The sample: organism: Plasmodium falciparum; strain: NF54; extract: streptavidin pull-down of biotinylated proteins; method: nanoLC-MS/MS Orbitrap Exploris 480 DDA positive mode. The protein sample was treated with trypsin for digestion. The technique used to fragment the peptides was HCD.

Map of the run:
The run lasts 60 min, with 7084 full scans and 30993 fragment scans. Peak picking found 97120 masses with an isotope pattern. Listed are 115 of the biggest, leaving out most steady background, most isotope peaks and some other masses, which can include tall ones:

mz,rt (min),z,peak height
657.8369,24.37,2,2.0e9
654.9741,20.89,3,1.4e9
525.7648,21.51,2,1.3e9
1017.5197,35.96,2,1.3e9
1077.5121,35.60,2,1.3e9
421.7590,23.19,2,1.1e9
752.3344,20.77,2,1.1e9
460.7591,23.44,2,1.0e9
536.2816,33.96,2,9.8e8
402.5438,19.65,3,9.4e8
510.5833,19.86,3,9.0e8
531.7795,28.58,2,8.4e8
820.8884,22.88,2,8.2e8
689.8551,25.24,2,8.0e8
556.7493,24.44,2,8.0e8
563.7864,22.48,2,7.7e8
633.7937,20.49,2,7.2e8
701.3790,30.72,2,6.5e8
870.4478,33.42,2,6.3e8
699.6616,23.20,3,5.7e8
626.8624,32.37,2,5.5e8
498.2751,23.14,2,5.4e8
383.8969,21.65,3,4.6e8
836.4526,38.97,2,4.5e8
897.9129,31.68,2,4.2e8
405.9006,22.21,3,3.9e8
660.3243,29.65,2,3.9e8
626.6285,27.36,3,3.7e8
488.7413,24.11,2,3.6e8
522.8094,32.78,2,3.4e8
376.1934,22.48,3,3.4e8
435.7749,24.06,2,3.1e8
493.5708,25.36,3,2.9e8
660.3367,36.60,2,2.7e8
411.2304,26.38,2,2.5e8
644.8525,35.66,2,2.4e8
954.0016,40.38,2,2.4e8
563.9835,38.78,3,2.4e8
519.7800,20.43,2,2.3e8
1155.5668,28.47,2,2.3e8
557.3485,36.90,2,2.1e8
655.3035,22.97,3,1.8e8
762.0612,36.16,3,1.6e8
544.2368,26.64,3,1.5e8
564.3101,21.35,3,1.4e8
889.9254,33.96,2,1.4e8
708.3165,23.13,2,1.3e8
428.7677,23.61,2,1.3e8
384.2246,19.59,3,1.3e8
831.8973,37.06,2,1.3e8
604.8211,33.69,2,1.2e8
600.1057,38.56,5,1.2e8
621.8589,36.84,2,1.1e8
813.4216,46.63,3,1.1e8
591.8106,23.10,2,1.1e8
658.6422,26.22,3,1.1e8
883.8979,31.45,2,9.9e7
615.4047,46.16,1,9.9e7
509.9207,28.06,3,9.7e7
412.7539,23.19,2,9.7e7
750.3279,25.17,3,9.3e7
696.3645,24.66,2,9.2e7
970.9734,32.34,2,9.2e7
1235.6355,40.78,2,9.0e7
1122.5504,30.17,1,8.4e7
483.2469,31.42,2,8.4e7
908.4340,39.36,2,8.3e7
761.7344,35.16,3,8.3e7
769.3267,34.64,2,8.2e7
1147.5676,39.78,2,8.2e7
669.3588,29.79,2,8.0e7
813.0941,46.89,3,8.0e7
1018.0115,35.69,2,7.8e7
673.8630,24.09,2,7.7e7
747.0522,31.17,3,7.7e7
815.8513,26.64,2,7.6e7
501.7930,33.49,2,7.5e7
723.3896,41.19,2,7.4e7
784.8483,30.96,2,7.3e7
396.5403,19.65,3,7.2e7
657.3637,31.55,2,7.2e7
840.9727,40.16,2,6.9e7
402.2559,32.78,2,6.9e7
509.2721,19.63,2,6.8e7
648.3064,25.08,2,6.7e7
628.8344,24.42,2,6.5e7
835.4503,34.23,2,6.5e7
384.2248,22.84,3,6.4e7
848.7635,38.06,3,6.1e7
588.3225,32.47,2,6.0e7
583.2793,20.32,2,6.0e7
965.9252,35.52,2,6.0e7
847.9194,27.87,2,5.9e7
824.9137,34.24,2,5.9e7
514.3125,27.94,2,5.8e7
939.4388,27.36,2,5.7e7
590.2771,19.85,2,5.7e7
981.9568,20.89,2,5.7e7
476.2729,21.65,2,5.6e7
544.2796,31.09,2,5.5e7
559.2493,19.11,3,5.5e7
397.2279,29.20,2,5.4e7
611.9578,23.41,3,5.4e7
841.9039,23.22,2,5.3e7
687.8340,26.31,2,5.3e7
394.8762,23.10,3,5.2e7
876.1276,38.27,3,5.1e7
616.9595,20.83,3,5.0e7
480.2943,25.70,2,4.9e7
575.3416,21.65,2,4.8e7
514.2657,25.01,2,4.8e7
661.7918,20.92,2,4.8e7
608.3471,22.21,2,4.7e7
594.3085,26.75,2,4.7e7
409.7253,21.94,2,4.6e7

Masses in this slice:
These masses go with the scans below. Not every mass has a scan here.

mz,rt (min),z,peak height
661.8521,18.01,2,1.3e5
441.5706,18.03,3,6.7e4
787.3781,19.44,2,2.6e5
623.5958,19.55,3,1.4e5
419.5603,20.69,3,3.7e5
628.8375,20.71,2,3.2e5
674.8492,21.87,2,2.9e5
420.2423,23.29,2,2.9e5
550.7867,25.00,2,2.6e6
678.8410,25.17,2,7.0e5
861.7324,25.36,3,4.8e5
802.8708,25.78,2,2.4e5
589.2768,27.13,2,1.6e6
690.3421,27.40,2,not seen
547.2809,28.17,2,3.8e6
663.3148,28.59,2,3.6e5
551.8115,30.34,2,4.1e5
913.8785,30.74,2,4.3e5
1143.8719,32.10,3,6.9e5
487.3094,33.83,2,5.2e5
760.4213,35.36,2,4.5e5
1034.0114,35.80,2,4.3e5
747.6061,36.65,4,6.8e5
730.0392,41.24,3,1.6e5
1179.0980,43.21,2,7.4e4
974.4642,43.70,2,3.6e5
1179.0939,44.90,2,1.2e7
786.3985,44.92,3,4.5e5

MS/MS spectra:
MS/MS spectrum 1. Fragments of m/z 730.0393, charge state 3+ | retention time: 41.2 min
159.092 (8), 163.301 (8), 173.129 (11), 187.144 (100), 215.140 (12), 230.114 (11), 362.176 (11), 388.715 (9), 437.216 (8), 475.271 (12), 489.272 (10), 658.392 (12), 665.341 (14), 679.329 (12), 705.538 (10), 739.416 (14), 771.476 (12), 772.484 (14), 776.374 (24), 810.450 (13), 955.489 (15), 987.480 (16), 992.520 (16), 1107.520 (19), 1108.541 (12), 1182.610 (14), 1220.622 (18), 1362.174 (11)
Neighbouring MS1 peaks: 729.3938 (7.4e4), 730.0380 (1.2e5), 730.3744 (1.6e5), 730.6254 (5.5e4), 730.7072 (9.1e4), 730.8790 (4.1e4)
Best candidate: TLM(+15.99)ELLNHLDGFEELGNVK (confidence 0.90)
Annotated peaks: y9 = 992.520 | y10 = 1107.520 | y11 = 1220.622 | y12^2+ = 679.329 | y17^2+ = 987.480 | b2 = 215.140 | b3 = 362.176 | y17-64^2+ = 955.489 | a2 = 187.144

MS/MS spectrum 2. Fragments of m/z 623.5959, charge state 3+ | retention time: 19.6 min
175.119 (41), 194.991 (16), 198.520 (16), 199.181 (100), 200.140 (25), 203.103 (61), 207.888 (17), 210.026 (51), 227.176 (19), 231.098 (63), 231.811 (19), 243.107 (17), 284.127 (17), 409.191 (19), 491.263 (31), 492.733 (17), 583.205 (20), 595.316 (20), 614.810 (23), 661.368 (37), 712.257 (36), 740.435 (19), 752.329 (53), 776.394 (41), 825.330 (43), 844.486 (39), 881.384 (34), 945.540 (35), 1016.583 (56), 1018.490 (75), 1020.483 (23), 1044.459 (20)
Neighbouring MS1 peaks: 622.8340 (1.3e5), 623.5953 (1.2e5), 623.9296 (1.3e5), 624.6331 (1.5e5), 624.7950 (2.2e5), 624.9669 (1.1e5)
Best candidate: DDTHNELYEEGNNYR (confidence 0.90)
Annotated peaks: y1 = 175.119 | y6 = 752.329 | y7 = 881.384 | b5 = 583.205 | b6 = 712.257 | b7 = 825.330

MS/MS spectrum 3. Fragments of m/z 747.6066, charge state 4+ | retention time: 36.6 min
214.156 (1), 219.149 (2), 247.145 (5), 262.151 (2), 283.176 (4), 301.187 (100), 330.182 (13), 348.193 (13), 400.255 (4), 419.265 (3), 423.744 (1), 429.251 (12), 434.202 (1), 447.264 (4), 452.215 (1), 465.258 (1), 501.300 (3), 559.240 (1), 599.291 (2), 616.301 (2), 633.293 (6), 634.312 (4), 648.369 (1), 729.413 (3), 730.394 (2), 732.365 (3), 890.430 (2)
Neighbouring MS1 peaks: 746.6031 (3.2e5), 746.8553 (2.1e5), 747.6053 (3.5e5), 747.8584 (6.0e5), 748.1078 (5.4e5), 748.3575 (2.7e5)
Best candidate: no peptide assigned

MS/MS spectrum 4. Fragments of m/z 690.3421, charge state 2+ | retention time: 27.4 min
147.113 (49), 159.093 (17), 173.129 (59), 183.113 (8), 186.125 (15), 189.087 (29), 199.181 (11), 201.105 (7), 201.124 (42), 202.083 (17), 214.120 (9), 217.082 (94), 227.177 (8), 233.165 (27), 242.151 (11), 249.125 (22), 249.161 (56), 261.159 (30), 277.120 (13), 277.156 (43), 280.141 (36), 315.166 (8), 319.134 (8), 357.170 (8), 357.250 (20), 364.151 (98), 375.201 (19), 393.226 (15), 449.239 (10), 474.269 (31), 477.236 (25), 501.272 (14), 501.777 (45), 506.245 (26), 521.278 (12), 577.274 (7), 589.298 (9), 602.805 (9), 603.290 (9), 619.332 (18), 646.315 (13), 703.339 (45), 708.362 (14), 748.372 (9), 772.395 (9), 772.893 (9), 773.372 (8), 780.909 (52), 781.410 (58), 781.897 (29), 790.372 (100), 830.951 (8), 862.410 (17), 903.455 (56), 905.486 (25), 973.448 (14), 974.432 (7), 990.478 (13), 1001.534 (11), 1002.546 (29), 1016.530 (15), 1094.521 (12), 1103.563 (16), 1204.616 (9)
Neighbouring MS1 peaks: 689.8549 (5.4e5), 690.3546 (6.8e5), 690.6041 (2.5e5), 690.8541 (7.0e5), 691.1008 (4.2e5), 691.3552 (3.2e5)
Best candidate: SEFLLSGGN(+0.98)GGNVK (confidence 0.90)
Annotated peaks: y1 = 147.113 | y5 = 474.269 | y6 = 589.298 | y7 = 646.315 | y8 = 703.339 | y9 = 790.372 | y10 = 903.455 | y11 = 1016.530 | b2 = 217.082 | b3 = 364.151 | b4 = 477.236 | a2 = 189.087 | a4 = 449.239 | SGG internal = 202.083 | LSGG internal = 315.166

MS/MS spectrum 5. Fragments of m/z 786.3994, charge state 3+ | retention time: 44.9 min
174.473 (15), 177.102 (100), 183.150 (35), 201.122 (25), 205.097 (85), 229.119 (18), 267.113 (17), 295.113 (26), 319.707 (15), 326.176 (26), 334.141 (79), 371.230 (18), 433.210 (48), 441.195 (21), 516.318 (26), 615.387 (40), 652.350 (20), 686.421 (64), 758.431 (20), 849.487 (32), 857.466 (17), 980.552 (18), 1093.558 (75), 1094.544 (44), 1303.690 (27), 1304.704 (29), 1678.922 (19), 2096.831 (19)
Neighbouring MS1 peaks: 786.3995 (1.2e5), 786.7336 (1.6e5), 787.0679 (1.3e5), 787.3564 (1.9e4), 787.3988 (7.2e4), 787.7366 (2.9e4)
Best candidate: GFEVIYMVDPIDEYAVQQLK (confidence 0.90)
Annotated peaks: y4 = 516.318 | y5 = 615.387 | y6 = 686.421 | y7 = 849.487 | y9 = 1093.558 | y11 = 1303.690 | y11^2+ = 652.350 | b2 = 205.097 | b3 = 334.141 | b4 = 433.210 | y3-17 = 371.230 | a2 = 177.102 | EV-28 internal = 201.122 | EV internal = 229.119 | YM internal = 295.113 | y11 13C = 1304.704

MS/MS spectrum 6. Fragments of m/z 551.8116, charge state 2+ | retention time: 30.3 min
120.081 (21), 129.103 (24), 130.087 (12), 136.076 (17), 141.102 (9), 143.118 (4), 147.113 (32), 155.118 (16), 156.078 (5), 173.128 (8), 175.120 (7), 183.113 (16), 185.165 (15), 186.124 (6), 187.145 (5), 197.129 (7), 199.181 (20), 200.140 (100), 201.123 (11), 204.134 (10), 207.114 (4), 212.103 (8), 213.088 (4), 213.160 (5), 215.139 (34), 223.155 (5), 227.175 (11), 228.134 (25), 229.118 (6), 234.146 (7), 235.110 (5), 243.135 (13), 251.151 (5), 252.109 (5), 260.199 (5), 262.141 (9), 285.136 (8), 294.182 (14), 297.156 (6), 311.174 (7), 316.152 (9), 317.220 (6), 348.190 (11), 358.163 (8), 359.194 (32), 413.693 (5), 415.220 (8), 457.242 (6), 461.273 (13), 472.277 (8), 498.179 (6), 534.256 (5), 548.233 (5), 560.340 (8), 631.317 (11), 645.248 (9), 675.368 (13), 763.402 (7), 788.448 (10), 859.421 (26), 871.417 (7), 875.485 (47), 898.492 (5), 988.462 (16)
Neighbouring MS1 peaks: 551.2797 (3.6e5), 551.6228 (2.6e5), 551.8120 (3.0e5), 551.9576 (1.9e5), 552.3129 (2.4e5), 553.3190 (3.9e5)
Best candidate: NISLDVLNSK (confidence 0.99)
Annotated peaks: y1 = 147.113 | y2 = 234.146 | y3 = 348.190 | y4 = 461.273 | y5 = 560.340 | y6 = 675.368 | y7 = 788.448 | y8 = 875.485 | b2 = 228.134 | y1-18 = 129.103 | y1-17 = 130.087 | b3-18 = 297.156 | a2 = 200.140 | SLD internal = 316.152 | SLDV internal = 415.220
Probable second peptide in the scan: IEDISSYFK (2+), giving b2 = 243.135 | y2 = 294.182 | b3 = 358.163 | y3 = 457.242 | y7 = 859.421 | y8 = 988.462

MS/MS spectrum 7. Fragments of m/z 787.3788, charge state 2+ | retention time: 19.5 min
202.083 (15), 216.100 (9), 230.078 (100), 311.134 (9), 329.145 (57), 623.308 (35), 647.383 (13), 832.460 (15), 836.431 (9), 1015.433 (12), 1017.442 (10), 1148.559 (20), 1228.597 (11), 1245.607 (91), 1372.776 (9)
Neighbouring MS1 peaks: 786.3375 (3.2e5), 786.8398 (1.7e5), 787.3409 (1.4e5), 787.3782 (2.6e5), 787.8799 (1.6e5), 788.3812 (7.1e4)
Best candidate: NDVPSNDNASSLNVK (confidence 0.90)
Annotated peaks: y6 = 647.383 | y8 = 832.460 | y11 = 1148.559 | y12 = 1245.607 | y12^2+ = 623.308 | b2 = 230.078 | b3 = 329.145 | y12-17 = 1228.597 | b3-18 = 311.134 | a2 = 202.083

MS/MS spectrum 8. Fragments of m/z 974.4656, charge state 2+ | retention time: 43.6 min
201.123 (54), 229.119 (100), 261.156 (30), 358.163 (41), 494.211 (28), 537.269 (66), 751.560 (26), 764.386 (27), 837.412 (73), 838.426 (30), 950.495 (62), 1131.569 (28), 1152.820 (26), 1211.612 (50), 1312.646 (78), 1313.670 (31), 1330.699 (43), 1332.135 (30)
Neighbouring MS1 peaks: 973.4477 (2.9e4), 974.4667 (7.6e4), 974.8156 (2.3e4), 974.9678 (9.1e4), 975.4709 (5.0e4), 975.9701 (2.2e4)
Best candidate: VEEFMTNFISNVFENK (confidence 0.99)
Annotated peaks: y2 = 261.156 | y4 = 537.269 | y7 = 837.412 | y8 = 950.495 | y10 = 1211.612 | y11 = 1312.646 | b2 = 229.119 | b3 = 358.163 | a2 = 201.123 | FMTN internal = 494.211

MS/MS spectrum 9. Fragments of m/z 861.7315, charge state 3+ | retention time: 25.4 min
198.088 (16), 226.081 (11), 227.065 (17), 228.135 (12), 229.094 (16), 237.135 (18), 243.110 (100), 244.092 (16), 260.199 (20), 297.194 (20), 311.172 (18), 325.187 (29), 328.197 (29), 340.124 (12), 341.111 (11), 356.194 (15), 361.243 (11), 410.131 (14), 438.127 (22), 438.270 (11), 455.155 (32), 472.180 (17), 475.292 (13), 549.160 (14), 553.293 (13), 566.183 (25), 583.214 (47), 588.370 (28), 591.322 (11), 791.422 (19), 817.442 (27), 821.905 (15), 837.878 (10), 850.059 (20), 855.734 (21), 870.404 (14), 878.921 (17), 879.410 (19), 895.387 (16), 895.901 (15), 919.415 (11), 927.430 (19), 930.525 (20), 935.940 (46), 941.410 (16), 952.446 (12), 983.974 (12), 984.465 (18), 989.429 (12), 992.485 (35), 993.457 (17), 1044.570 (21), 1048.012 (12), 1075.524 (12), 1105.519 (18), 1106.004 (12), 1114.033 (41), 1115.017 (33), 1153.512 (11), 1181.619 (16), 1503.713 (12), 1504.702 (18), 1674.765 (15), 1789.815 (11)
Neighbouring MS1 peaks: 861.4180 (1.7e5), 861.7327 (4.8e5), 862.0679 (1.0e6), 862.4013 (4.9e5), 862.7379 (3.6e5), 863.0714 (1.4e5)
Best candidate: QDNNQLNNSMENHNINDLNTLK (confidence 0.90)
Annotated peaks: y2 = 260.199 | y3 = 361.243 | y4 = 475.292 | y5 = 588.370 | y7 = 817.442 | y8 = 930.525 | y9 = 1044.570 | y10 = 1181.619 | y10^2+ = 591.322 | y14^2+ = 821.905 | y15^2+ = 878.921 | y16^2+ = 935.940 | y17^2+ = 992.485 | b2 = 244.092 | b4 = 472.180 | b8 = 941.410 | y15-17^2+ = 870.404 | y16-17^2+ = 927.430 | y17-17^2+ = 983.974 | y18-17^2+ = 1048.012 | b2-18 = 226.081 | b2-17 = 227.065 | b3-18 = 340.124 | b3-17 = 341.111 | b4-17 = 455.155 | b5-17 = 583.214 | b20-18^2+ = 1153.512 | p-18^3+ = 855.734 | LN internal = 228.135 | NN internal = 229.094 | NQ internal = 243.110 | NQL internal = 356.194

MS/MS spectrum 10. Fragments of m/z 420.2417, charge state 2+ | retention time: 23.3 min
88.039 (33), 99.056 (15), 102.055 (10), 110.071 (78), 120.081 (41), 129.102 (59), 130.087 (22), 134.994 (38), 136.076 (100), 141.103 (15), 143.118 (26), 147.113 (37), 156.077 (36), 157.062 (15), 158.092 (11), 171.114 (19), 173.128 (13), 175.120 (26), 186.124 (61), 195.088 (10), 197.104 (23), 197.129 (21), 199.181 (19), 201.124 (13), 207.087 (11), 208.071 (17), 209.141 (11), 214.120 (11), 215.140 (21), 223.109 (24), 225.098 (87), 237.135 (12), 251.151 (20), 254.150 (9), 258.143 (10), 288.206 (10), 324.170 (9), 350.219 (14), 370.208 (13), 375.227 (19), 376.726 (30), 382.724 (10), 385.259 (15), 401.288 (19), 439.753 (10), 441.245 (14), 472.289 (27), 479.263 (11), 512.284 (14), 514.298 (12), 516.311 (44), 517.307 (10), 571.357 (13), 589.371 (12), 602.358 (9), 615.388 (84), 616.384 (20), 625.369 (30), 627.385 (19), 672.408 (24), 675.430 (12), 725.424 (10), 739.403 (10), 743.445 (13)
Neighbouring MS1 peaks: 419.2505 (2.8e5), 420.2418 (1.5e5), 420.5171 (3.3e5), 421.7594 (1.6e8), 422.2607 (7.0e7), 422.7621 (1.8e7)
Best candidate: SHVDLLR (confidence 0.99)
Annotated peaks: y1 = 175.120 | y2 = 288.206 | y3 = 401.288 | y4 = 516.311 | y5 = 615.388 | y6^2+ = 376.726 | b2 = 225.098 | b3 = 324.170 | y1-17 = 158.092 | b2-18 = 207.087 | a2 = 197.104 | immonium D = 88.039 | immonium H = 110.071

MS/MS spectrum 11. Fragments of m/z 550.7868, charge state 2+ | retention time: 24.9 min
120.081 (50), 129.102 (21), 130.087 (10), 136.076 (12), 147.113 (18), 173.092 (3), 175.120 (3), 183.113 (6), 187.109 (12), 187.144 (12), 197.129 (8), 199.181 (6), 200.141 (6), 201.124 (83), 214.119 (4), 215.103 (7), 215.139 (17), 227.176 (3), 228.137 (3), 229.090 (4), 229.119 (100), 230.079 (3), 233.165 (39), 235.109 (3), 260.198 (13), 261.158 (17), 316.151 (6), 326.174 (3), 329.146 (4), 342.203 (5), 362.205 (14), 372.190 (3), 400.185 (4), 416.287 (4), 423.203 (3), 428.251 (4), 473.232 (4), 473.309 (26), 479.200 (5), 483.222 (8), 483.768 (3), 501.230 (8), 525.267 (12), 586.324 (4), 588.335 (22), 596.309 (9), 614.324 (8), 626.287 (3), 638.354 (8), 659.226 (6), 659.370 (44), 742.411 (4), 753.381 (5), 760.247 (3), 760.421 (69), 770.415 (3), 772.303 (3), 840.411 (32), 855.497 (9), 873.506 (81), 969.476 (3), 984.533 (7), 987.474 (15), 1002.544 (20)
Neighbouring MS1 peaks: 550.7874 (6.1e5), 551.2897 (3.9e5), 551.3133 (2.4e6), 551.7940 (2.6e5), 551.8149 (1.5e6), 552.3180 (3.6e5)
Best candidate: IFSDIYTNK (confidence 0.99)
Annotated peaks: y1 = 147.113 | y3 = 362.205 | y4 = 525.267 | y5 = 638.354 | y6 = 753.381 | y8 = 987.474 | b2 = 261.158 | b7 = 840.411 | y1-18 = 129.102 | y1-17 = 130.087 | y8-18 = 969.476 | a2 = 233.165 | SDI internal = 316.151 | immonium F = 120.081 | immonium Y = 136.076

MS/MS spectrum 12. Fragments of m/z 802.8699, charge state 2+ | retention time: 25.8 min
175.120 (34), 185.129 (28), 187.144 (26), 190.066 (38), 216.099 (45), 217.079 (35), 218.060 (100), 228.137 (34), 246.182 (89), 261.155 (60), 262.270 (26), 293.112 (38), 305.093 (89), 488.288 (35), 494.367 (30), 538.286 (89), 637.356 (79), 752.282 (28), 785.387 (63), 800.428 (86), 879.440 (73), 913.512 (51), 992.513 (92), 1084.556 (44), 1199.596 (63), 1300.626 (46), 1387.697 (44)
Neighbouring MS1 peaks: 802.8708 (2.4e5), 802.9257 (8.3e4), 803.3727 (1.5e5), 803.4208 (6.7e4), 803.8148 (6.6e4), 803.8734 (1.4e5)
Best candidate: C(+57.02)GSTDGNIYVYEVK (confidence 0.99)
Annotated peaks: y2 = 246.182 | y4 = 538.286 | y5 = 637.356 | y6 = 800.428 | y7 = 913.512 | y9 = 1084.556 | y10 = 1199.596 | y11 = 1300.626 | y12 = 1387.697 | b2 = 218.060 | b3 = 305.093 | a2 = 190.066 | NI internal = 228.137 | YE internal = 293.112

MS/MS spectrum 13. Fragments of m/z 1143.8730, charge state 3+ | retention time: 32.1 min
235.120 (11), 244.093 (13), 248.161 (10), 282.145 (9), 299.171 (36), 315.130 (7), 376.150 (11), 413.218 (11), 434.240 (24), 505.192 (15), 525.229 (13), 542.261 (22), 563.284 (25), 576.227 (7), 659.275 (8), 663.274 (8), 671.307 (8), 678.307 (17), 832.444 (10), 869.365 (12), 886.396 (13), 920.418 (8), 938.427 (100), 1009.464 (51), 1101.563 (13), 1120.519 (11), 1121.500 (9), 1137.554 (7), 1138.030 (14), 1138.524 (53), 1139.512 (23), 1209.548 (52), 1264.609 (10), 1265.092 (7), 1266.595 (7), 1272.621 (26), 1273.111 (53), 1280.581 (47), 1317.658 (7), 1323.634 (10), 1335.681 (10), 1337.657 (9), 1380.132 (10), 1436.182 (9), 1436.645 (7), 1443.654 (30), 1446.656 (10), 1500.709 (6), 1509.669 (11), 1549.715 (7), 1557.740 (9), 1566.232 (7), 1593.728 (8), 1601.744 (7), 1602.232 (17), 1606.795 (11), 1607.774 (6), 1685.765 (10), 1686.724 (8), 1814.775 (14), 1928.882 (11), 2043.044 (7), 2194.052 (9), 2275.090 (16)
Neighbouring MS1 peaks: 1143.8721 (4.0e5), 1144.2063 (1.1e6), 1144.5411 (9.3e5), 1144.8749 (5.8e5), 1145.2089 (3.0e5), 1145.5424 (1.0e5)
Best candidate: NLANEENTPTAPHLIENQYAAEAPYDEWTK (confidence 0.99)
Annotated peaks: y2 = 248.161 | y3 = 434.240 | y4 = 563.284 | y4^2+ = 282.145 | y5 = 678.307 | y7 = 938.427 | y8 = 1009.464 | y9 = 1138.524 | y10 = 1209.548 | y11 = 1280.581 | y12 = 1443.654 | y14 = 1685.765 | y15 = 1814.775 | y19 = 2275.090 | y19^2+ = 1138.030 | y22^2+ = 1272.621 | y24^2+ = 1380.132 | y27^2+ = 1566.232 | y28^2+ = 1601.744 | b3 = 299.171 | b4 = 413.218 | b5 = 542.261 | b6 = 671.307 | b8 = 886.396 | y7-18 = 920.418 | y9-17 = 1121.500 | y25-17^2+ = 1436.182 | y26-17^2+ = 1500.709 | b5-17 = 525.229 | b8-17 = 869.365 | b21-18^2+ = 1137.554 | PH internal = 235.120 | NE internal = 244.093 | ANE internal = 315.130 | PYD internal = 376.150 | PYDE internal = 505.192

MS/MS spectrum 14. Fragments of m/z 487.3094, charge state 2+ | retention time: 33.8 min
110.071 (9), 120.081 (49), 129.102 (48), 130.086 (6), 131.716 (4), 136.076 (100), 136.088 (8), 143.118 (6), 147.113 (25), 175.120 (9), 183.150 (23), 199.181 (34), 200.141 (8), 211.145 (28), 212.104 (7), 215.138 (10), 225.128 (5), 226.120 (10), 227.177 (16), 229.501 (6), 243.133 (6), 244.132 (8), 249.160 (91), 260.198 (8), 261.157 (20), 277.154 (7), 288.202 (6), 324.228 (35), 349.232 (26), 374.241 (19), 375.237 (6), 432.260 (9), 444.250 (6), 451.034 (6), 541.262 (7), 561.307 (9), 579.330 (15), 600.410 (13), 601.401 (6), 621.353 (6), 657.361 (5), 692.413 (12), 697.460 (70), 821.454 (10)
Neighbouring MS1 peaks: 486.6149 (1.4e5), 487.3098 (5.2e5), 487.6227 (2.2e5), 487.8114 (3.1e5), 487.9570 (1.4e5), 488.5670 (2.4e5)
Best candidate: no reliable match

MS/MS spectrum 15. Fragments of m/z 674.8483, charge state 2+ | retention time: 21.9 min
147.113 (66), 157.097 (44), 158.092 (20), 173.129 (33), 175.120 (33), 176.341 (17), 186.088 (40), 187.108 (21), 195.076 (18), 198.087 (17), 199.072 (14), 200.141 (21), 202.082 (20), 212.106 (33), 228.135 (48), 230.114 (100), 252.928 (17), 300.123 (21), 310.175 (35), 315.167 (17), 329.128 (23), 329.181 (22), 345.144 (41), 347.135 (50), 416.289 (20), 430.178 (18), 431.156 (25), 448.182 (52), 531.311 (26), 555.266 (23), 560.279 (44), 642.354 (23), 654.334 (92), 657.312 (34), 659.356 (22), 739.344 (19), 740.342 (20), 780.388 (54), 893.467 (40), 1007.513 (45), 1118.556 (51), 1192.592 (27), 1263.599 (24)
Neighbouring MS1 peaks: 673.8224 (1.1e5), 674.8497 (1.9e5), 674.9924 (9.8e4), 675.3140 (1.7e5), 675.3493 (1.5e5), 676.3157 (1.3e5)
Best candidate: GVGQNINENIYK (confidence 0.99)
Annotated peaks: y1 = 147.113 | y2 = 310.175 | y6 = 780.388 | y7 = 893.467 | y8 = 1007.513 | y10 = 1192.592 | b2 = 157.097 | y9-17 = 1118.556

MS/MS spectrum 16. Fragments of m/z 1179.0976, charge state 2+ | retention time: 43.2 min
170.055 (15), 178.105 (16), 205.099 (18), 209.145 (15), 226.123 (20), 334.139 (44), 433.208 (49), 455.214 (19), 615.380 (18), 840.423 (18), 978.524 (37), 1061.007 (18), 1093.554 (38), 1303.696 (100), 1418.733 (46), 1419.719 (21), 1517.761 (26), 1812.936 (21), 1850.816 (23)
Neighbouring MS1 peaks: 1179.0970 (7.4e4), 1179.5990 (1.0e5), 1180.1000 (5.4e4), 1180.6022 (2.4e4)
The same neutral mass as scan 5, in a different charge state, but 2 min earlier. The peaks in common include that scan's b2, b3, b4, y5, y9 and y11.
Best candidate: GFEVIYMVDPIDEYAVQQLK (confidence 0.90)
Annotated peaks: y5 = 615.380 | y8 = 978.524 | y9 = 1093.554 | y11 = 1303.696 | y12 = 1418.733 | y13 = 1517.761 | b2 = 205.099 | b3 = 334.139 | b4 = 433.208 | PIDE internal = 455.214

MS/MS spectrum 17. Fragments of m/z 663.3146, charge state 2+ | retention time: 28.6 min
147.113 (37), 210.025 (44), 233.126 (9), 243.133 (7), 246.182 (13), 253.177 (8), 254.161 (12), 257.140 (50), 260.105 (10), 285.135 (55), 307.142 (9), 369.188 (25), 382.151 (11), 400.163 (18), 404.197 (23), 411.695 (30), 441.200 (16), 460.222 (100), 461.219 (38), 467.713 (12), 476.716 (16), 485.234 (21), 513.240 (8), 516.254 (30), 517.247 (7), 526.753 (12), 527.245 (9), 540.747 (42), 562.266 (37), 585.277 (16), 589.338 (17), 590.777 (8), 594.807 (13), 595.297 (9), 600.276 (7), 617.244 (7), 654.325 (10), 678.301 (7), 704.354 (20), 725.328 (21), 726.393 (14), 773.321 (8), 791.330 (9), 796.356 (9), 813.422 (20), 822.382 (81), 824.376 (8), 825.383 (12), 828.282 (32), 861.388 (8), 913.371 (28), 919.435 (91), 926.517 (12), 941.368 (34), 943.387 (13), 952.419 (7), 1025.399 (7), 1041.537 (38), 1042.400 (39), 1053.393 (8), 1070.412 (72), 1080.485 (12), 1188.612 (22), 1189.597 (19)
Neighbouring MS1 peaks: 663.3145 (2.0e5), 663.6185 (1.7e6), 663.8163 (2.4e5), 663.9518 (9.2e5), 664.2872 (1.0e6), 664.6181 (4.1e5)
Best candidate: VC(+57.02)QIFWEESK (confidence 0.65); or none of these (confidence 0.35)
Annotated peaks: y1 = 147.113 | y5 = 678.301 | y6 = 825.383 | b2 = 260.105 | y7-17^2+ = 461.219

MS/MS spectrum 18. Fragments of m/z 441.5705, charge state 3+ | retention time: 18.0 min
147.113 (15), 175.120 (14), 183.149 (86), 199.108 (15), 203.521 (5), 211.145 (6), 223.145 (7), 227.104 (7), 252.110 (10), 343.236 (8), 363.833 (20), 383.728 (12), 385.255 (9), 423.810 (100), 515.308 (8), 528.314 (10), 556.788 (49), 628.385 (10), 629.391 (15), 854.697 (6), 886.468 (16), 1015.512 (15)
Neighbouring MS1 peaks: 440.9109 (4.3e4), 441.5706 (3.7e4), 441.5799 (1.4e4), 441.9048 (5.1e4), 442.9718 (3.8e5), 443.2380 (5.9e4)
Best candidate: PIPEDDKNAPVK (confidence 0.99)
Annotated peaks: y1 = 147.113 | y3 = 343.236 | y5 = 528.314 | y8 = 886.468 | y9 = 1015.512 | y10^2+ = 556.788 | b2 = 211.145 | a2 = 183.149 | PE-28 internal = 199.108 | PE internal = 227.104

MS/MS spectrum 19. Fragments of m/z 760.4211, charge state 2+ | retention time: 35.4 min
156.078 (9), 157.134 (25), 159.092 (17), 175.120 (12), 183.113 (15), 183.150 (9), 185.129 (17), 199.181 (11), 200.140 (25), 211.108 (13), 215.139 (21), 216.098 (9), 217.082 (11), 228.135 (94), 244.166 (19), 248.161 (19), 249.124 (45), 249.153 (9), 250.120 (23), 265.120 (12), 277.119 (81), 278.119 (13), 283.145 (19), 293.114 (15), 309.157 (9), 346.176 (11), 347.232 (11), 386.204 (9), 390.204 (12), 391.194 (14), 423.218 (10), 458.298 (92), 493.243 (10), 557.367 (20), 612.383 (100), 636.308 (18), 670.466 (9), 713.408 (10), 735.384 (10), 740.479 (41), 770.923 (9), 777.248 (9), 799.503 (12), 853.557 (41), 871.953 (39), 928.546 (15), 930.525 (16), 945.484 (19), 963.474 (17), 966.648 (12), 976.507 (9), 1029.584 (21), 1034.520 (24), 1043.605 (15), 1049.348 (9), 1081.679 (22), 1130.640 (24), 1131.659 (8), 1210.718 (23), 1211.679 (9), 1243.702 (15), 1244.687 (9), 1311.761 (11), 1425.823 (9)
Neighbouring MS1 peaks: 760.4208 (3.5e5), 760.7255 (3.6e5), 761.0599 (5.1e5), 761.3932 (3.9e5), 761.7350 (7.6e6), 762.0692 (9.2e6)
Best candidate: FELTTEEIVPITK (confidence 0.99)
Annotated peaks: y2 = 248.161 | y4 = 458.298 | y5 = 557.367 | y7 = 799.503 | y8 = 928.546 | y9 = 1029.584 | y10 = 1130.640 | y11 = 1243.702 | b2 = 277.119 | b3 = 390.204 | b8 = 963.474 | a2 = 249.124
Probable second peptide in the scan: INYFSDDNTEDIIKPLNLR (3+), giving y1 = 175.120 | b2 = 228.135 | y5 = 612.383 | y6 = 740.479 | y8 = 966.648 | y9 = 1081.679 | y10 = 1210.718 | y11 = 1311.761

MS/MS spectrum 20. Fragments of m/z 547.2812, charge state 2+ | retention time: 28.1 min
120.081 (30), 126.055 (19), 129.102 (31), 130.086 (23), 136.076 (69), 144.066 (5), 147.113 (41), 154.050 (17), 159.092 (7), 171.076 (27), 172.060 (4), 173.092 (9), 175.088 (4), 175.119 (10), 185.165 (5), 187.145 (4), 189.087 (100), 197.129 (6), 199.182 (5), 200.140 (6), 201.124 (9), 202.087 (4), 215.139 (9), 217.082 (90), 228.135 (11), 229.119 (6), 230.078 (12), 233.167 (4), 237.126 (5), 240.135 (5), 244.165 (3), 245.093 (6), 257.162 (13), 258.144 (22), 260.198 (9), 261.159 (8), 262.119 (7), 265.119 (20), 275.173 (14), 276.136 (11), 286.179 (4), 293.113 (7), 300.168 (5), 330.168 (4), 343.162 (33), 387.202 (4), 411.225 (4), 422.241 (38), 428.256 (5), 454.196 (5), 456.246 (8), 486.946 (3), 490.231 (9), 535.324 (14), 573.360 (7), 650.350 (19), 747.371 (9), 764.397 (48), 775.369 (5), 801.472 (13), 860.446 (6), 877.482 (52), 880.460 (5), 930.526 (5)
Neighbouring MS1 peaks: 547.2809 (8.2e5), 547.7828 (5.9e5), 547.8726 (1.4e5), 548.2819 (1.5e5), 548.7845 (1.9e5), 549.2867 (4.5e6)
Best candidate: SELNDIFQK (confidence 0.99)
Annotated peaks: y1 = 147.113 | y2 = 275.173 | y3 = 422.241 | y4 = 535.324 | y5 = 650.350 | y6 = 764.397 | y7 = 877.482 | b2 = 217.082 | b3 = 330.168 | y1-18 = 129.102 | y1-17 = 130.086 | y2-18 = 257.162 | y2-17 = 258.144 | y6-17 = 747.371 | y7-17 = 860.446 | a2 = 189.087 | LN-28 internal = 200.140 | DI-28 internal = 201.124 | LN internal = 228.135 | DI internal = 229.119 | ND internal = 230.078 | IF-28 internal = 233.167 | IF internal = 261.159 | FQ internal = 276.136 | LND internal = 343.162 | LNDI internal = 456.246 | NDIF internal = 490.231 | immonium F = 120.081

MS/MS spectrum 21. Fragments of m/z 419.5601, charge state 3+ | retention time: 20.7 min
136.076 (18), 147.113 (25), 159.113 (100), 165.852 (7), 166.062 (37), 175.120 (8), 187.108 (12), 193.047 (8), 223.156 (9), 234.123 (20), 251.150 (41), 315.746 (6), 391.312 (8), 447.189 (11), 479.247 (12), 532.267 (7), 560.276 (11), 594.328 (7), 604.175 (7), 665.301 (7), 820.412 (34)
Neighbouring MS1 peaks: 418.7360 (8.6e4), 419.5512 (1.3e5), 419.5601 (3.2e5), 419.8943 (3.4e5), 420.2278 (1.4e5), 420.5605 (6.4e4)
Best candidate: SVIHPEGYINK (confidence 0.99)
Annotated peaks: y1 = 147.113 | y5 = 594.328 | y8^2+ = 479.247 | b2 = 187.108 | a2 = 159.113 | IH-28 internal = 223.156 | IH internal = 251.150 | PEGY internal = 447.189 | PEGYI internal = 560.276 | immonium Y = 136.076

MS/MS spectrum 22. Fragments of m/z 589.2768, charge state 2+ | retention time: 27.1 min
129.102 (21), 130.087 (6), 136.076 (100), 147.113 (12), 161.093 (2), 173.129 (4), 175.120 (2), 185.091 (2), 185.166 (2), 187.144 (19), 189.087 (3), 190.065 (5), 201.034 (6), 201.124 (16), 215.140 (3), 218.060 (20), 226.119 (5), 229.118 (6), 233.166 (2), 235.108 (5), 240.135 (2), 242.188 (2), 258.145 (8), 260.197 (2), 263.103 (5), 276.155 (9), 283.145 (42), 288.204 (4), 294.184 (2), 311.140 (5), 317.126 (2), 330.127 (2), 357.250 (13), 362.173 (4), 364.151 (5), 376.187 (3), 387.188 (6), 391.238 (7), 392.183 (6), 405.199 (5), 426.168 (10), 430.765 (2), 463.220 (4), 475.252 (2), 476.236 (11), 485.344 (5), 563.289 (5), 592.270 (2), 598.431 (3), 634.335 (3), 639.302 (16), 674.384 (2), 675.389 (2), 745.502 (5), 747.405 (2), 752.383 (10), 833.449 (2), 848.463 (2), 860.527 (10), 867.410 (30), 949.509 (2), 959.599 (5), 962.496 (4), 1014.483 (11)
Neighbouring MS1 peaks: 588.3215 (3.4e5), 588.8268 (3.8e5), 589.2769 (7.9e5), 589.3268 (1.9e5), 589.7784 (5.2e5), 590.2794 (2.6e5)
Best candidate: YFDIYAEEK (confidence 0.99)
Annotated peaks: y1 = 147.113 | y2 = 276.155 | y3 = 405.199 | y4 = 476.236 | y5 = 639.302 | y6 = 752.383 | y7 = 867.410 | y8 = 1014.483 | b2 = 311.140 | b3 = 426.168 | y1-18 = 129.102 | y1-17 = 130.087 | y2-18 = 258.145 | y3-18 = 387.188 | a2 = 283.145 | DI-28 internal = 201.124 | DI internal = 229.118 | YA internal = 235.108 | FD internal = 263.103 | YAE internal = 364.151 | FDI internal = 376.187 | DIY internal = 392.183 | DIYA internal = 463.220 | immonium Y = 136.076
Probable second peptide in the scan: GC(+57.02)VDFIKPLK (2+), giving b2 = 218.060 | y2 = 260.197 | b3 = 317.126 | y3 = 357.250 | y4 = 485.344 | y5 = 598.431 | y6 = 745.502 | y7 = 860.527 | y8 = 959.599

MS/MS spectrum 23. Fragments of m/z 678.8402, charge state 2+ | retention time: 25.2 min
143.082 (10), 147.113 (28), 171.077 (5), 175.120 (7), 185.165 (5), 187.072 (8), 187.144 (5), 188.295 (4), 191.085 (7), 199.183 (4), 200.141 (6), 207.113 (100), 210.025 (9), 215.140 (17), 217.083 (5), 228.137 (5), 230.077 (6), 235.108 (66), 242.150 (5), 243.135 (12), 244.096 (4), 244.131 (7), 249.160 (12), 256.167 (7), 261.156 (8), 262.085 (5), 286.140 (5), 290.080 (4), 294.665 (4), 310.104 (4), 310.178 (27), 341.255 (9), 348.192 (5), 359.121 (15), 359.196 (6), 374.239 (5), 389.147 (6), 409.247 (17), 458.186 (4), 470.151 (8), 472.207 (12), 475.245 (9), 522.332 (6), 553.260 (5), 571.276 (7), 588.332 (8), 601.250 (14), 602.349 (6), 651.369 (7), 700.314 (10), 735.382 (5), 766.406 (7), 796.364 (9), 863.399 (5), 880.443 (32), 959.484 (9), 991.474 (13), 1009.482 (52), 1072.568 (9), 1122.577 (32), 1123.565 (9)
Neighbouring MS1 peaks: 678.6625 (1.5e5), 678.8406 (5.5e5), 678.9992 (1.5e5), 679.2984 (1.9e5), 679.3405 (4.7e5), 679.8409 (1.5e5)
Best candidate: AYIENDEIVYK (confidence 0.99)
Annotated peaks: y1 = 147.113 | y2 = 310.178 | y3 = 409.247 | y4 = 522.332 | y5 = 651.369 | y6 = 766.406 | y7 = 880.443 | y8 = 1009.482 | y9 = 1122.577 | b2 = 235.108 | b3 = 348.192 | y8-18 = 991.474 | a2 = 207.113 | IE-28 internal = 215.140 | ND internal = 230.077 | IE internal = 243.135 | EN internal = 244.096 | END internal = 359.121 | IEND internal = 472.207

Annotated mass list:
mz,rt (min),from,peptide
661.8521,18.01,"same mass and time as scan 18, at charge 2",PIPEDDKNAPVK
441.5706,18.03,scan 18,PIPEDDKNAPVK
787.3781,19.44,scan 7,NDVPSNDNASSLNVK
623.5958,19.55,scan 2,DDTHNELYEEGNNYR
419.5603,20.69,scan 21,SVIHPEGYINK
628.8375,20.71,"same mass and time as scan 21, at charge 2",SVIHPEGYINK
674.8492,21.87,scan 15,GVGQNINENIYK
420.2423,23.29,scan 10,SHVDLLR
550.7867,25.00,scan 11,IFSDIYTNK
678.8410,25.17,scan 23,AYIENDEIVYK
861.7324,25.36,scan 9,QDNNQLNNSMENHNINDLNTLK
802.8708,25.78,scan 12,C(+57.02)GSTDGNIYVYEVK
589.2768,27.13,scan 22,YFDIYAEEK
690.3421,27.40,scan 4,SEFLLSGGN(+0.98)GGNVK
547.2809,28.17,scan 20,SELNDIFQK
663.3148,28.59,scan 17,VC(+57.02)QIFWEESK (uncertain)
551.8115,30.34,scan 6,NISLDVLNSK
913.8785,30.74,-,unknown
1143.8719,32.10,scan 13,NLANEENTPTAPHLIENQYAAEAPYDEWTK
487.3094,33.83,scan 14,unknown
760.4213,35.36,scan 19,FELTTEEIVPITK
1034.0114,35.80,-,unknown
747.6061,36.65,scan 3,unknown
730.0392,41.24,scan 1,TLM(+15.99)ELLNHLDGFEELGNVK
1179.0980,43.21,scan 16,GFEVIYMVDPIDEYAVQQLK
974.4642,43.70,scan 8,VEEFMTNFISNVFENK
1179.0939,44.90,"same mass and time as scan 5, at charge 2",GFEVIYMVDPIDEYAVQQLK
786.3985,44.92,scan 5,GFEVIYMVDPIDEYAVQQLK